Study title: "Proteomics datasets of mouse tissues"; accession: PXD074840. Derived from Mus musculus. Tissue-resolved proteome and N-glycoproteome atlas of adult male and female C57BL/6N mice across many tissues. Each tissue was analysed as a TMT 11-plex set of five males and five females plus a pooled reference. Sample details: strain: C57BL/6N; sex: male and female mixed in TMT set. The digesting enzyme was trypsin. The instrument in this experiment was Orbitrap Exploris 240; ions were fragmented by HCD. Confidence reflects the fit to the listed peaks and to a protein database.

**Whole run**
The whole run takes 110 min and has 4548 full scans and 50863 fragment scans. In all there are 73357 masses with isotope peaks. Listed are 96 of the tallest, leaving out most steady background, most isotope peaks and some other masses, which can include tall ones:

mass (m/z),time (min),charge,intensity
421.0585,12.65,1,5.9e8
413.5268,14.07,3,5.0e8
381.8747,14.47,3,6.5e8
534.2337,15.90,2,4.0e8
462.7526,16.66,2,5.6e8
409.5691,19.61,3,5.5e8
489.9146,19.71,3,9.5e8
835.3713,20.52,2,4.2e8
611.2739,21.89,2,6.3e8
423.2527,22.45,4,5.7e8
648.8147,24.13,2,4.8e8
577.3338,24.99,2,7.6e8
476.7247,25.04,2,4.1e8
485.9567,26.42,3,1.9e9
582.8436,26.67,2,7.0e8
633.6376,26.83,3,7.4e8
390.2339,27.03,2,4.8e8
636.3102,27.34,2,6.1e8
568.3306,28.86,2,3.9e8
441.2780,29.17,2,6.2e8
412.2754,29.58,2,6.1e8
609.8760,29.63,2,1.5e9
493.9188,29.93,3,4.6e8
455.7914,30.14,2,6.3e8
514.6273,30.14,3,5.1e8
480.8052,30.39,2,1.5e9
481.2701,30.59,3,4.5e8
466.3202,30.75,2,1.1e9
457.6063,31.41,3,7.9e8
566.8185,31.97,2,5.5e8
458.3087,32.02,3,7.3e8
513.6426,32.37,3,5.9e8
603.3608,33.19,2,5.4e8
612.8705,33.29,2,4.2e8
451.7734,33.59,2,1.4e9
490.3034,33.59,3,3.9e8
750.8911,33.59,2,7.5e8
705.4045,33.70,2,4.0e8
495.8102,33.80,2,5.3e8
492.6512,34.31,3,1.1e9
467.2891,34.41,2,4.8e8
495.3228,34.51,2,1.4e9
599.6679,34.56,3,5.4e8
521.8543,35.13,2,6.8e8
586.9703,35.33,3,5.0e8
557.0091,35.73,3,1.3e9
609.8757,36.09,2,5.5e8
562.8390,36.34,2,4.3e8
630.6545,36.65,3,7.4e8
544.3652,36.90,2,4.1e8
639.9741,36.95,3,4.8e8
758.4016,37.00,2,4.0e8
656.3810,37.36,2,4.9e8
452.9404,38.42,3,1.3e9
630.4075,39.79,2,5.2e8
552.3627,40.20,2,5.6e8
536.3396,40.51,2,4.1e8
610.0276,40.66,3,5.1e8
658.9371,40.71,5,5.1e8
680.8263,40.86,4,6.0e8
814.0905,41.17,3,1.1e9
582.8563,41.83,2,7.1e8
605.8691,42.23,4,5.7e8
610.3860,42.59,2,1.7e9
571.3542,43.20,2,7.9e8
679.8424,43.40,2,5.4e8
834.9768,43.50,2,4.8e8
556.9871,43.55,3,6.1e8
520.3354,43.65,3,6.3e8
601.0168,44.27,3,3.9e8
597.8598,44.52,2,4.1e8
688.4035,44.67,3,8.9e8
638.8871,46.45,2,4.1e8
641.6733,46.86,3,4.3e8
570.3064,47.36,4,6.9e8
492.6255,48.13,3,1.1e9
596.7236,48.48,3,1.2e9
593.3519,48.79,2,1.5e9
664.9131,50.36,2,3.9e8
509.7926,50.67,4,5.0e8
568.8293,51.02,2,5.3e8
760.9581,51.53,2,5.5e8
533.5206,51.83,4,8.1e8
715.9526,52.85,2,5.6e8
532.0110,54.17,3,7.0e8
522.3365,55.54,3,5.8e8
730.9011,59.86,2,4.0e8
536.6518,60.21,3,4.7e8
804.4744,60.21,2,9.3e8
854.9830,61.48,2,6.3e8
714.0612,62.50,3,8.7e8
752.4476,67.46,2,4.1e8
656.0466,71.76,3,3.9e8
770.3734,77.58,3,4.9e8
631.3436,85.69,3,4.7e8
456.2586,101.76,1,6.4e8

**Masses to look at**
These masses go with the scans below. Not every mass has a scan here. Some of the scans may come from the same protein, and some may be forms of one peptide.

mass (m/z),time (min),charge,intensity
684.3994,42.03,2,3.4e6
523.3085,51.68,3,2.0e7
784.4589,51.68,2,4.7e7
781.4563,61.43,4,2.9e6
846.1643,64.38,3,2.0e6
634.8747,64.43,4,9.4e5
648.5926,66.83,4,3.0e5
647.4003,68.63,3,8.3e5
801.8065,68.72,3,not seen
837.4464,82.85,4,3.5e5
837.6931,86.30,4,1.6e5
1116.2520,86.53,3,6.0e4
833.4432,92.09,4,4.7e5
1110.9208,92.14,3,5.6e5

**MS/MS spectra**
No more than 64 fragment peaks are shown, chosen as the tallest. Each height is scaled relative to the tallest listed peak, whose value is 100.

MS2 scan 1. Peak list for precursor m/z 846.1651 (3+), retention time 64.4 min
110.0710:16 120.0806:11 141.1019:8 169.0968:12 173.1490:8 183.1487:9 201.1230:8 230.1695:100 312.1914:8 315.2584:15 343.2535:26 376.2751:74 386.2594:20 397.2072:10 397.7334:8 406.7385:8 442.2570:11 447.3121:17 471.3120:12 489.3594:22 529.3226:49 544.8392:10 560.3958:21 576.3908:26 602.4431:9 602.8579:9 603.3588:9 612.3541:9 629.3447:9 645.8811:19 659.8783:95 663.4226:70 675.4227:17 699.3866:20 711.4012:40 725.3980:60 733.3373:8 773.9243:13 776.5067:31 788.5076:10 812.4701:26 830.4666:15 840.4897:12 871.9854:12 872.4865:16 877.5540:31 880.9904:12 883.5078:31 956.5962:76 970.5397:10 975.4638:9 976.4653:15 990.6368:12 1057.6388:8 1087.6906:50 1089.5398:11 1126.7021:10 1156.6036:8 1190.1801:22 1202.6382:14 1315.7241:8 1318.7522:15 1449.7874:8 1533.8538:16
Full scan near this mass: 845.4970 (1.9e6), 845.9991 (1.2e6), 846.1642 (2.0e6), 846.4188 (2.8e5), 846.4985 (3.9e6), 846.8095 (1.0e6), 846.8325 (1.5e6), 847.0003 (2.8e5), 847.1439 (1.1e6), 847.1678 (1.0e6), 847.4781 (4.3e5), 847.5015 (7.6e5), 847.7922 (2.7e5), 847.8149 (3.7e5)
Rank 1: (+229.16)-LQGGK(+229.16)DFNMPLTISSLK(+229.16) (confidence 99%)
Peak identities:
* 120.0806 = immonium F
* 201.1230 = int(IS)
* 230.1695 = intact tag
* 312.1914 = int(PLT)
* 315.2584 = a1
* 343.2535 = b1
* 376.2751 = y1
* 471.3120 = b2
* 489.3594 = y2
* 529.3226 = b6²⁺
* 576.3908 = y3
* 602.8579 = b7²⁺
* 603.3588 = b7²⁺ iso1
* 659.8783 = b8²⁺
* 663.4226 = y4
* 725.3980 = b9²⁺
* 773.9243 = b10²⁺
* 776.5067 = y5
* 830.4666 = b11²⁺
* 840.4897 = p-NH3³⁺
* 871.9854 = b12-H2O²⁺
* 872.4865 = b12-H2O²⁺ iso1
* 877.5540 = y6
* 880.9904 = b12²⁺
* 990.6368 = y7
* 1057.6388 = b6
* 1087.6906 = y8
* 1318.7522 = b8
* 1449.7874 = b9
Probable co-eluting peptide: (+229.16)-GVPESLASGEGAGAGLPALDLAK(+229.16) (3+), giving b2 386.2594, y2 447.3121, y3 560.3958, b4 612.3541, y4 675.4227, b5 699.3866, y5 788.5076, b6 812.4701, b7 883.5078, y7 956.5962, b8 970.5397, y9 1126.7021, b10 1156.6036

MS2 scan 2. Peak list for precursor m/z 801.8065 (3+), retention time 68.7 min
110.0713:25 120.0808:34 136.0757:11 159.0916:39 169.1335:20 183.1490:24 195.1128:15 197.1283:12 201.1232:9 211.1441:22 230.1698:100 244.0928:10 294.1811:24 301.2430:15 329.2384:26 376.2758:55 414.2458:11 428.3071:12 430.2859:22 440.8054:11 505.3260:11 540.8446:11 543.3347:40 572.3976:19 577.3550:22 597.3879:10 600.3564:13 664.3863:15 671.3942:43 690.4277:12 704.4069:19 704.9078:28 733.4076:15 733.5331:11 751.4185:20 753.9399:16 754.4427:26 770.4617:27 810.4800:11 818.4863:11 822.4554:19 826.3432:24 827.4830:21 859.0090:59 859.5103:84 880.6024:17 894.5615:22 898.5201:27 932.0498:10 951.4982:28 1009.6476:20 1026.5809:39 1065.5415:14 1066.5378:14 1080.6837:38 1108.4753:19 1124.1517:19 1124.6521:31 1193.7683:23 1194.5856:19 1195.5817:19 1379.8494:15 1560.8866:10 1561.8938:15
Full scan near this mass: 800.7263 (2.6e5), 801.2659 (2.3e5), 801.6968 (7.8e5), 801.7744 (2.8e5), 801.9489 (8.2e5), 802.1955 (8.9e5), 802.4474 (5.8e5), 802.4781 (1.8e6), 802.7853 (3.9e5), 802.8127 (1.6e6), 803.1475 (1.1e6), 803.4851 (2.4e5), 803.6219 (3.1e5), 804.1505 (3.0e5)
Rank 1: not identified
Several fragments fit a peptide of similar m/z: (+229.16)-SLFSSAENEPPVPLVGNWRPPQPVK(+229.16) (4+), giving y1 376.2758, b2 430.2859, y3 572.3976, b3 577.3550, b4 664.3863, b5 751.4185, b6 822.4554, y6 894.5615, b7 951.4982, b8 1065.5415, b9 1194.5856

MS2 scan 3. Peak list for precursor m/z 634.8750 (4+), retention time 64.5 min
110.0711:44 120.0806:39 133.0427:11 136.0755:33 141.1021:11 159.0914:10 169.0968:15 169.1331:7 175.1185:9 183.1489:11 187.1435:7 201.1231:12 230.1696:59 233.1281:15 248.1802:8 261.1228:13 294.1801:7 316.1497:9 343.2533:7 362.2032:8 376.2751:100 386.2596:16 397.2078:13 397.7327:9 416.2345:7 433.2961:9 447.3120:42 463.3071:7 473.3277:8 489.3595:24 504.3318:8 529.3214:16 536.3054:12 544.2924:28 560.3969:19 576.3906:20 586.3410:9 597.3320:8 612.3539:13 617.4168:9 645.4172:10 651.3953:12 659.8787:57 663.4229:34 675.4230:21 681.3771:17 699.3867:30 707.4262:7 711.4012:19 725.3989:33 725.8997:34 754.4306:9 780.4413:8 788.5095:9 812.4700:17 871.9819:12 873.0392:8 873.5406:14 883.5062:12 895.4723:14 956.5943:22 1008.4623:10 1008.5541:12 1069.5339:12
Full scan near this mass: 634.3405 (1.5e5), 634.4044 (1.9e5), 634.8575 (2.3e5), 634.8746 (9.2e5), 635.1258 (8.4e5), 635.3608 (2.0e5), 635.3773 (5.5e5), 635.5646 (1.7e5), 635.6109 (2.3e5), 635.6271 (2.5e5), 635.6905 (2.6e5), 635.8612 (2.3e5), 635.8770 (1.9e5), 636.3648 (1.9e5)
Same neutral mass as scan 1, at another charge and at about the same time. The peaks in common include that scan's b1, b6²⁺, b8²⁺, b9²⁺, y1, y2, y3 and y4.
Rank 1: (+229.16)-LQGGK(+229.16)DFNMPLTISSLK(+229.16) (confidence 99%)
Peak identities:
* 120.0806 = immonium F
* 230.1696 = intact tag
* 343.2533 = b1
* 376.2751 = y1
* 489.3595 = y2
* 529.3214 = b6²⁺
* 576.3906 = y3
* 645.4172 = y4-H2O
* 659.8787 = b8²⁺
* 663.4229 = y4
* 725.3989 = b9²⁺
* 725.8997 = b9²⁺ iso1
* 871.9819 = b12-H2O²⁺

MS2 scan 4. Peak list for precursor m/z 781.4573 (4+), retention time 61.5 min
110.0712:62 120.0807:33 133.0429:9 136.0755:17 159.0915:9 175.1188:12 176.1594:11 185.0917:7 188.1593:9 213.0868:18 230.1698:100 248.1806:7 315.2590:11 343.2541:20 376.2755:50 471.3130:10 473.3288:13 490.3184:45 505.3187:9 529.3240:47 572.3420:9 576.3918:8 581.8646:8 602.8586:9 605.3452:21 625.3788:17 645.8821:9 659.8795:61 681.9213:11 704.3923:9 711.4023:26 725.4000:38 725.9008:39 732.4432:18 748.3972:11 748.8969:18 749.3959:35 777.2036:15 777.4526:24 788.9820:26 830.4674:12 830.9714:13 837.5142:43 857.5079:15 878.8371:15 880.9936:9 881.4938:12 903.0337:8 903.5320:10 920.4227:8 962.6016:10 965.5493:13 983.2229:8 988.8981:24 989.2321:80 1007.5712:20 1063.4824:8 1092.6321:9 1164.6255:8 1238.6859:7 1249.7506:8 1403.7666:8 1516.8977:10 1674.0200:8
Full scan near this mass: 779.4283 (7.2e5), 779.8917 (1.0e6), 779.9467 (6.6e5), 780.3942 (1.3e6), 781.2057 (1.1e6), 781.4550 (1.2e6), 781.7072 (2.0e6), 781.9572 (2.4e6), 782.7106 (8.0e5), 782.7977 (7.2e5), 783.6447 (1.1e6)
Relative to scan 1, this peptide measures about 586.33 Da heavier. Recurring here: scan 1's b2, b6²⁺, b7²⁺, b8²⁺, b9²⁺, b11²⁺, b12²⁺ and y1. Moved by the same mass: scan 1's y4 to 1249.7506 (y8 here), y8 to 1674.0200 (y12 here).
Rank 1: (+229.16)-LQGGK(+229.16)DFNMPLTISSLK(+229.16)DGGK(+229.16) (confidence 99%)
Peak identities:
* 120.0807 = immonium F
* 230.1698 = intact tag
* 315.2590 = a1
* 343.2541 = b1
* 376.2755 = y1
* 471.3130 = b2
* 490.3184 = y3
* 529.3240 = b6²⁺
* 581.8646 = y7²⁺
* 602.8586 = b7²⁺
* 605.3452 = y4
* 625.3788 = y8²⁺
* 659.8795 = b8²⁺
* 681.9213 = y9²⁺
* 725.4000 = b9²⁺
* 725.9008 = b9²⁺ iso1
* 732.4432 = y10²⁺
* 777.2036 = p-NH3⁴⁺
* 777.4526 = p-NH3⁴⁺ iso1
* 788.9820 = y11²⁺
* 830.4674 = b11²⁺
* 830.9714 = b11²⁺ iso1
* 837.5142 = y12²⁺
* 880.9936 = b12²⁺
* 881.4938 = b12²⁺ iso1
* 903.0337 = y13²⁺
* 903.5320 = y13²⁺ iso1
* 962.6016 = y5
* 1249.7506 = y8
* 1674.0200 = y12

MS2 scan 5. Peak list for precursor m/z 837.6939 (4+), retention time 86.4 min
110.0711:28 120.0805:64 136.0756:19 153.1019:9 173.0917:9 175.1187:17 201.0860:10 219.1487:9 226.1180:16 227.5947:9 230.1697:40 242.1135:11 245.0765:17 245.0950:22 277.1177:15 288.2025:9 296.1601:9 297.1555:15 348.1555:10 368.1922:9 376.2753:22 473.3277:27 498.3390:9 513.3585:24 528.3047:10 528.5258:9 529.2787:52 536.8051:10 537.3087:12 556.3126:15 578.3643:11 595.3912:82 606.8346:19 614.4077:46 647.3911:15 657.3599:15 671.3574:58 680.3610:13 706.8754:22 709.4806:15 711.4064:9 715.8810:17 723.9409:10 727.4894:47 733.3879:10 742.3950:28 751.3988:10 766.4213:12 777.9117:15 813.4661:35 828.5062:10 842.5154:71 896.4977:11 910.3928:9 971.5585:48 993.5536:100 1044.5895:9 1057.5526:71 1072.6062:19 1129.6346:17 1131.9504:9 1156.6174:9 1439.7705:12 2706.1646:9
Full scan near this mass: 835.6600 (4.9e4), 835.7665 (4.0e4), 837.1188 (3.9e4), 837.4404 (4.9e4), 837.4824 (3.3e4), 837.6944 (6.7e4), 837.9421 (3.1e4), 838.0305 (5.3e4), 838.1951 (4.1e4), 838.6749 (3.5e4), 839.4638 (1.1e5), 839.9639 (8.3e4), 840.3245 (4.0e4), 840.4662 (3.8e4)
Rank 1: (+229.16)-AVLTIDETGTEAAAATVFEAVPM(+15.99)SMPPILR isolated at M+1 (confidence 65%); or (+229.16)-AVLTIDETGTEAAAATVFEAVP(+15.99)MSMPPILR isolated at M+1 (confidence 25%)
Peak identities, taking the likeliest candidate:
* 120.0805 = immonium F
* 173.0917 = int(AT)
* 175.1187 = y1
* 201.0860 = int(EA)
* 230.1697 = intact tag
* 245.0765 = int(DE)
* 245.0950 = int(PM(+15.99))
* 277.1177 = int(FE)
* 288.2025 = y2
* 348.1555 = int(FEA)
* 498.3390 = y4
* 513.3585 = b3
* 529.2787 = y9²⁺
* 578.3643 = y5-NH3
* 595.3912 = y5
* 614.4077 = b4
* 709.4806 = b5-H2O
* 727.4894 = b5
* 813.4661 = y7
* 842.5154 = b6
* 896.4977 = y8-CH4SO
* 971.5585 = b7
* 993.5536 = y9-CH4SO
* 1057.5526 = y9
* 1072.6062 = b8
* 1129.6346 = b9
* 1156.6174 = y10
* 1439.7705 = y13-CH4SO

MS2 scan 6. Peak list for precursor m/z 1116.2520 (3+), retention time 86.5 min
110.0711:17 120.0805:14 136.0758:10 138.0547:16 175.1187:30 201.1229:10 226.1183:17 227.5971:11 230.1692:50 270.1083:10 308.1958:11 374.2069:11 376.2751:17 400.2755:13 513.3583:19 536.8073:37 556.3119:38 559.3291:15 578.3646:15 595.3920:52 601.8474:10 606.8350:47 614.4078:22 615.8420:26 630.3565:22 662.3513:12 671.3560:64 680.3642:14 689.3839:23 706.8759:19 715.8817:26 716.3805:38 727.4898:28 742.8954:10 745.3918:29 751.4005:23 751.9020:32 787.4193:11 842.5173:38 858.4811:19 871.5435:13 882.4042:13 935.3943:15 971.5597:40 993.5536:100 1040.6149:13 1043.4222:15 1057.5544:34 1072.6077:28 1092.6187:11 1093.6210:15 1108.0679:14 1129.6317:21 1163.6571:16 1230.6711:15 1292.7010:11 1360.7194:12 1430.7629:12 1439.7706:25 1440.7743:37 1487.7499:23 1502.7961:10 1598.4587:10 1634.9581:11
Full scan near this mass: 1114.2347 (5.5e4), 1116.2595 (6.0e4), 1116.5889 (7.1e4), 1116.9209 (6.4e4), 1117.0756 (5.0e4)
Rank 1: (+229.16)-AVLTIDETGTEAAAATVFEAVPM(+15.99)SMPPILR (confidence 45%); or (+229.16)-AVLTIDETGTEAAAATVFEAVPMSM(+15.99)PPILR (confidence 45%)
Peak identities, taking the likeliest candidate:
* 120.0805 = immonium F
* 175.1187 = y1
* 230.1692 = intact tag
* 308.1958 = int(PPI)
* 400.2755 = b2
* 513.3583 = b3
* 578.3646 = y5-NH3
* 595.3920 = y5
* 614.4078 = b4
* 727.4898 = b5
* 842.5173 = b6
* 971.5597 = b7
* 993.5536 = y9-CH4SO
* 1057.5544 = y9
* 1072.6077 = b8
* 1092.6187 = y10-CH4SO
* 1093.6210 = y10-CH4SO iso1
* 1129.6317 = b9
* 1163.6571 = y11-CH4SO
* 1230.6711 = b10
* 1292.7010 = y12-CH4SO
* 1430.7629 = b12
* 1439.7706 = y13-CH4SO
* 1440.7743 = y13-CH4SO iso1

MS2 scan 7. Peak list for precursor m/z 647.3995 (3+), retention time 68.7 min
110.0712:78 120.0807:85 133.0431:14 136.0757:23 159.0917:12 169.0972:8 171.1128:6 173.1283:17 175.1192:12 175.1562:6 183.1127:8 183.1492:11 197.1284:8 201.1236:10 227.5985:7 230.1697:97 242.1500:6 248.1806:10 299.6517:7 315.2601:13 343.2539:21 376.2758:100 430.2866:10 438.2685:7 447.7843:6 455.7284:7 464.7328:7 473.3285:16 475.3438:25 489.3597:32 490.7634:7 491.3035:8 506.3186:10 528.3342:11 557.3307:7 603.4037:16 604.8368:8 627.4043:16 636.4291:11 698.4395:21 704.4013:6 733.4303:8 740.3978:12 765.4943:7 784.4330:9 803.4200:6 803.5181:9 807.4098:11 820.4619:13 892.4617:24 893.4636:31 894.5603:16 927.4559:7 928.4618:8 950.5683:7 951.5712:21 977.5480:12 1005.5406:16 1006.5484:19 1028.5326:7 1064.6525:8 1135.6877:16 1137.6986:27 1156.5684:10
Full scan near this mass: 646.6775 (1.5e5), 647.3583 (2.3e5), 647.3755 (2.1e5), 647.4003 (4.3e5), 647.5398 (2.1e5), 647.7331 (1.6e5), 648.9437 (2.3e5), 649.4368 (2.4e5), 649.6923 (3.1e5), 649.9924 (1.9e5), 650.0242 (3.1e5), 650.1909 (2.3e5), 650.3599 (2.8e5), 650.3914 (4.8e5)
Rank 1: (+229.16)-GLQVAPVLLSDELK(+229.16) (confidence 98%)
Peak identities:
* 230.1697 = intact tag
* 376.2758 = y1
* 489.3597 = y2
* 528.3342 = b3
* 627.4043 = b4
* 698.4395 = b5
* 733.4303 = y4
* 820.4619 = y5
* 894.5603 = b7

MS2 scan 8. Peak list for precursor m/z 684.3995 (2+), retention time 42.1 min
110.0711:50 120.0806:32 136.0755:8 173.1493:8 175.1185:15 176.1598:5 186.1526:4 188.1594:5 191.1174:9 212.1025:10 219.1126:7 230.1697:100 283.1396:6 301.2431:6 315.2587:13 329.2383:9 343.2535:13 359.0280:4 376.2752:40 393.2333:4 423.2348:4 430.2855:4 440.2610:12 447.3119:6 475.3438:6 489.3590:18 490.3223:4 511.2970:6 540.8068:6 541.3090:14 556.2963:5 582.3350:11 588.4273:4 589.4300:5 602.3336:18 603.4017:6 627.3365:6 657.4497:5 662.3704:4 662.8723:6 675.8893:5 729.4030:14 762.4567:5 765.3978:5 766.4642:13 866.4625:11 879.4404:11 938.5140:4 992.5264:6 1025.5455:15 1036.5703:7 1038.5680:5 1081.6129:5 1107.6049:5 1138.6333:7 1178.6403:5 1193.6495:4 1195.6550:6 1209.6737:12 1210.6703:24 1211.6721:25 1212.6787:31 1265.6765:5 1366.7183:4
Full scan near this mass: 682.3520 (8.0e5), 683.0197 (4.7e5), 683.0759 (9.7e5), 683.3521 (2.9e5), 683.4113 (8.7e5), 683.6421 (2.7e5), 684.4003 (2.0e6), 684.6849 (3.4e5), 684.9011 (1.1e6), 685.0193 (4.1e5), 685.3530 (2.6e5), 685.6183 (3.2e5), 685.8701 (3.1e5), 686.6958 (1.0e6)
Rank 1: (+229.16)-ISGDYNLK(+229.16) (confidence 99%)
Peak identities:
* 136.0755 = immonium Y
* 230.1697 = intact tag
* 315.2587 = a1
* 343.2535 = b1
* 376.2752 = y1
* 430.2855 = b2
* 489.3590 = y2
* 602.3336 = b4
* 603.4017 = y3
* 675.8893 = p-NH3²⁺
* 765.3978 = b5
* 766.4642 = y4
* 879.4404 = b6
* 938.5140 = y6
* 992.5264 = b7
* 1025.5455 = y7

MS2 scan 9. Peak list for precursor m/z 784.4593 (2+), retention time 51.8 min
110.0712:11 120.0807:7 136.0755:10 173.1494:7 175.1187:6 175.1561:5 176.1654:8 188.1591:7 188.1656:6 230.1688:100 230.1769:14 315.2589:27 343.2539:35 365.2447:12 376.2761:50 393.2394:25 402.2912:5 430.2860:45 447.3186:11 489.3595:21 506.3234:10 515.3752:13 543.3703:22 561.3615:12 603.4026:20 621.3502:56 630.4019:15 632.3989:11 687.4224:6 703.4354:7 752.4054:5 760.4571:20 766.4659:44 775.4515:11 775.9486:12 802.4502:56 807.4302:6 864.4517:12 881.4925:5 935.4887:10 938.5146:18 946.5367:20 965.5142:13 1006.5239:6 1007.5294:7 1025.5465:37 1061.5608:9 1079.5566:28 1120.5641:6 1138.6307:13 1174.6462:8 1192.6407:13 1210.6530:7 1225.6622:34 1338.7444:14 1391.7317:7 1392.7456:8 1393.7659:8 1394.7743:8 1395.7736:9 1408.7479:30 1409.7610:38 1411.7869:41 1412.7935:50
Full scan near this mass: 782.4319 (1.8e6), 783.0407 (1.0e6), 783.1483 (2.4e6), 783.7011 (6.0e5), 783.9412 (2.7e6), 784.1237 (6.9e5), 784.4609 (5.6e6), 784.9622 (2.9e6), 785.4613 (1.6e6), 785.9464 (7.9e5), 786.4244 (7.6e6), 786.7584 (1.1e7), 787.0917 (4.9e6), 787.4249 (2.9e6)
Against scan 8, this peptide measures about 200.12 Da heavier. The peaks in common include scan 8's b1, b2, y1, y2, y3, y4, y6 and y7. Shifted by that mass: scan 8's b4 to 802.4502 (b6 here), b5 to 965.5142 (b7 here), b6 to 1079.5566 (b8 here), b7 to 1192.6407 (b9 here).
Rank 1: (+229.16)-LSISGDYNLK(+229.16) (confidence 99%)
Peak identities:
* 136.0755 = immonium Y
* 230.1688 = intact tag
* 315.2589 = a1
* 343.2539 = b1
* 376.2761 = y1
* 402.2912 = a2
* 430.2860 = b2
* 489.3595 = y2
* 515.3752 = a3
* 543.3703 = b3
* 603.4026 = y3
* 630.4019 = b4
* 687.4224 = b5
* 766.4659 = y4
* 775.4515 = p-H2O²⁺
* 775.9486 = p-NH3²⁺
* 802.4502 = b6
* 881.4925 = y5
* 938.5146 = y6
* 965.5142 = b7
* 1007.5294 = y7-H2O
* 1025.5465 = y7
* 1079.5566 = b8
* 1138.6307 = y8
* 1192.6407 = b9
* 1225.6622 = y9

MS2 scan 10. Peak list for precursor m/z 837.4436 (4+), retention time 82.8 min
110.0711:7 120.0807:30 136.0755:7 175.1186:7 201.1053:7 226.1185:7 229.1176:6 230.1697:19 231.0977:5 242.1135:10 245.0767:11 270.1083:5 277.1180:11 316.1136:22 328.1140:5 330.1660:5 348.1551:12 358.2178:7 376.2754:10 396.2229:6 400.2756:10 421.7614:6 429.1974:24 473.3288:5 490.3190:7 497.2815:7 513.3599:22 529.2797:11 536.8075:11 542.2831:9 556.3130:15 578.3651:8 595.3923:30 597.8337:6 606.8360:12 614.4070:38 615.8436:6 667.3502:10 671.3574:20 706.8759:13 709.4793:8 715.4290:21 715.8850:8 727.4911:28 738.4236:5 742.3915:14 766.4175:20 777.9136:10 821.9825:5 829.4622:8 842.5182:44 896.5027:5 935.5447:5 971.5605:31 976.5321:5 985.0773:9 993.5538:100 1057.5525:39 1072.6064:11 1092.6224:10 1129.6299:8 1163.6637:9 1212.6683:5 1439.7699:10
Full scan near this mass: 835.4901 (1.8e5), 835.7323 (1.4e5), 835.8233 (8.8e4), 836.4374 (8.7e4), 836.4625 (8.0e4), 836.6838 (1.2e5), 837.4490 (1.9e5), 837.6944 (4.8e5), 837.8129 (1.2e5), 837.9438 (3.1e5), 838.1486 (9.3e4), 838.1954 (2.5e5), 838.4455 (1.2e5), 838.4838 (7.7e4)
Rank 1: (+229.16)-AVLTIDETGTEAAAATVFEAVPMSM(+15.99)PPILR (confidence 85%); or (+229.16)-AVLTIDETGTEAAAATVFEAVPM(+15.99)SMPPILR (confidence 5%)
Peak identities, taking the likeliest candidate:
* 120.0807 = immonium F
* 175.1186 = y1
* 230.1697 = intact tag
* 330.1660 = int(TID)
* 348.1551 = int(FEA)
* 400.2756 = b2
* 497.2815 = y9-CH4SO²⁺
* 513.3599 = b3
* 529.2797 = y9²⁺
* 578.3651 = y5-NH3
* 595.3923 = y5
* 614.4070 = b4
* 709.4793 = b5-H2O
* 727.4911 = b5
* 829.4622 = y7
* 842.5182 = b6
* 896.5027 = y8-CH4SO
* 971.5605 = b7
* 993.5538 = y9-CH4SO
* 1057.5525 = y9
* 1072.6064 = b8
* 1092.6224 = y10-CH4SO
* 1129.6299 = b9
* 1163.6637 = y11-CH4SO
* 1212.6683 = b10-H2O
* 1439.7699 = y13-CH4SO

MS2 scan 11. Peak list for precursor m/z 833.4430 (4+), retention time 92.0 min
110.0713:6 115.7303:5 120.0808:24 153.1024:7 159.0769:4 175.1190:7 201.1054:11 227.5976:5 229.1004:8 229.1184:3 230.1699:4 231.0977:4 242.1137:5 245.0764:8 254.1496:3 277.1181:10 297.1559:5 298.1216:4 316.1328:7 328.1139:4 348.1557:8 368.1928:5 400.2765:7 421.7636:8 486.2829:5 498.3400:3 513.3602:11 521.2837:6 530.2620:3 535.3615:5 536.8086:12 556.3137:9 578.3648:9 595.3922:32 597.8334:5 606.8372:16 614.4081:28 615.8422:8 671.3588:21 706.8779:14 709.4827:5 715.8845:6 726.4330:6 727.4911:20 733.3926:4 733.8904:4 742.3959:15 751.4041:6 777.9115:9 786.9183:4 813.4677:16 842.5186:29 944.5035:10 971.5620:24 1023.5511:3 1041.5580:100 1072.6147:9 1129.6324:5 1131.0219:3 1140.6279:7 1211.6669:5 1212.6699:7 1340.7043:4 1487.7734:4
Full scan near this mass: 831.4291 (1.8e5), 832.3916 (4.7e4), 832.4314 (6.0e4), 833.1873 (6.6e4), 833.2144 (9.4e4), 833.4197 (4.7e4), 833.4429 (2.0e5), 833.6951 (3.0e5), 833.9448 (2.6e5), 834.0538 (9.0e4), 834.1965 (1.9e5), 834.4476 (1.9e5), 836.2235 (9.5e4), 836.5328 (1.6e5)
Relative to scan 10, the neutral mass is about 16.00 Da lighter. Recurring here: that scan's b4, b5, b6, b7, b8, b9, y1 and y5. Moved by the same mass, divided by the ion's charge: scan 10's y7 to 813.4677, y9 to 1041.5580, y9²⁺ to 521.2837.
Rank 1: (+229.16)-AVLTIDETGTEAAAATVFEAVPMSMPPILR (confidence 99%)
Peak identities:
* 120.0808 = immonium F
* 159.0769 = int(TG)
* 175.1190 = y1
* 201.1054 = int(PM-CO)
* 229.1004 = int(PM)
* 229.1184 = int(ID)
* 230.1699 = intact tag
* 231.0977 = int(ET)
* 245.0764 = int(DE)
* 277.1181 = int(FE)
* 298.1216 = int(PMS-H2O)
* 316.1328 = int(PMS)
* 348.1557 = int(FEA)
* 400.2765 = b2
* 498.3400 = y4
* 513.3602 = b3
* 521.2837 = y9²⁺
* 578.3648 = y5-NH3
* 595.3922 = y5
* 614.4081 = b4
* 709.4827 = b5-H2O
* 726.4330 = y6
* 727.4911 = b5
* 813.4677 = y7
* 842.5186 = b6
* 944.5035 = y8
* 971.5620 = b7
* 1023.5511 = y9-H2O
* 1041.5580 = y9
* 1072.6147 = b8
* 1129.6324 = b9
* 1140.6279 = y10
* 1211.6669 = y11
* 1212.6699 = b10-H2O
* 1340.7043 = y12
* 1487.7734 = y13

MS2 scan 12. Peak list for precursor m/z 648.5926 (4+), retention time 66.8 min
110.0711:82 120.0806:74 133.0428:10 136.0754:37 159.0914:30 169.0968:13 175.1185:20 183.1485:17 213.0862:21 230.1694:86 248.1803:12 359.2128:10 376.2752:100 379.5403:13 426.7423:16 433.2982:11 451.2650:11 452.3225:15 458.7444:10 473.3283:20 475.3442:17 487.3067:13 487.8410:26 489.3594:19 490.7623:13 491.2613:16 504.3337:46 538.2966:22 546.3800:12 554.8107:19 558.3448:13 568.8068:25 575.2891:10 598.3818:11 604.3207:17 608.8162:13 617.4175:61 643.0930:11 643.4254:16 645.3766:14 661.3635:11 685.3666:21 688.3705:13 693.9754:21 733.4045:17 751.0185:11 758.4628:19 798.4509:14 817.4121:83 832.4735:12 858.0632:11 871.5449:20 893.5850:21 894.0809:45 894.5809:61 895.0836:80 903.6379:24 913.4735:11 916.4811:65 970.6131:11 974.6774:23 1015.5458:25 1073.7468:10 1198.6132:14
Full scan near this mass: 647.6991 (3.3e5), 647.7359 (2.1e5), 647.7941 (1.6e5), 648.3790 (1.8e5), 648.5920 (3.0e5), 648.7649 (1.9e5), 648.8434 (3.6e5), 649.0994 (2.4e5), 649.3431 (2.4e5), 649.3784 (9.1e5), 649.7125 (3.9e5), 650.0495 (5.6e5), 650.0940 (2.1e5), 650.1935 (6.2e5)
Rank 1: (+229.16)-SLLHGDFHALSSSPDLFSYIR (confidence 90%)
Peak identities:
* 110.0711 = immonium H
* 120.0806 = immonium F
* 136.0754 = immonium Y
* 175.1185 = y1
* 230.1694 = intact tag
* 379.5403 = b8³⁺
* 426.7423 = b6²⁺
* 451.2650 = y3
* 538.2966 = y4
* 568.8068 = b8²⁺
* 604.3207 = b9²⁺
* 685.3666 = y5
* 798.4509 = y6
* 913.4735 = y7

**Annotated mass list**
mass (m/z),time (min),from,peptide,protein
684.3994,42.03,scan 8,(+229.16)-ISGDYNLK(+229.16),Serpina1b
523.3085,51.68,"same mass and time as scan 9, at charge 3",(+229.16)-LSISGDYNLK(+229.16),Serpina1b
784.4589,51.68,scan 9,(+229.16)-LSISGDYNLK(+229.16),Serpina1b
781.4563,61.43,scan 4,(+229.16)-LQGGK(+229.16)DFNMPLTISSLK(+229.16)DGGK(+229.16),Pdlim5
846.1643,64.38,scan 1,(+229.16)-LQGGK(+229.16)DFNMPLTISSLK(+229.16),Pdlim5
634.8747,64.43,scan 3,(+229.16)-LQGGK(+229.16)DFNMPLTISSLK(+229.16),Pdlim5
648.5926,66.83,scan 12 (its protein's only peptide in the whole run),(+229.16)-SLLHGDFHALSSSPDLFSYIR,Slc3a2 (rests on one peptide)
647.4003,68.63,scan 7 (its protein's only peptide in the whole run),(+229.16)-GLQVAPVLLSDELK(+229.16),Mvd (rests on one peptide)
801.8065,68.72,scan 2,not assigned,-
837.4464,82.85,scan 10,(+229.16)-AVLTIDETGTEAAAATVFEAVPMSM(+15.99)PPILR (site uncertain),Serpina1b
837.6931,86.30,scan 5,(+229.16)-AVLTIDETGTEAAAATVFEAVPM(+15.99)SMPPILR isolated at M+1 (site uncertain),Serpina1b
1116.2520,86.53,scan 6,(+229.16)-AVLTIDETGTEAAAATVFEAVPM(+15.99)SMPPILR (site uncertain),Serpina1b
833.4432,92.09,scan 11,(+229.16)-AVLTIDETGTEAAAATVFEAVPMSMPPILR,Serpina1b
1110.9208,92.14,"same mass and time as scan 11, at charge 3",(+229.16)-AVLTIDETGTEAAAATVFEAVPMSMPPILR,Serpina1b

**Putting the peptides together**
- Scans 1, 3 and 4: 2 peptides of PDZ and LIM domain protein 5 (Pdlim5, Q8CI51). These scans cover residues 18-38 of its 591 residues.
- Scans 5, 6, 8, 9, 10 and 11: 3 peptides of Alpha-1-antitrypsin 1-2 (Serpina1b, P22599). These scans cover residues 309-318 and 355-384 of its 413 residues.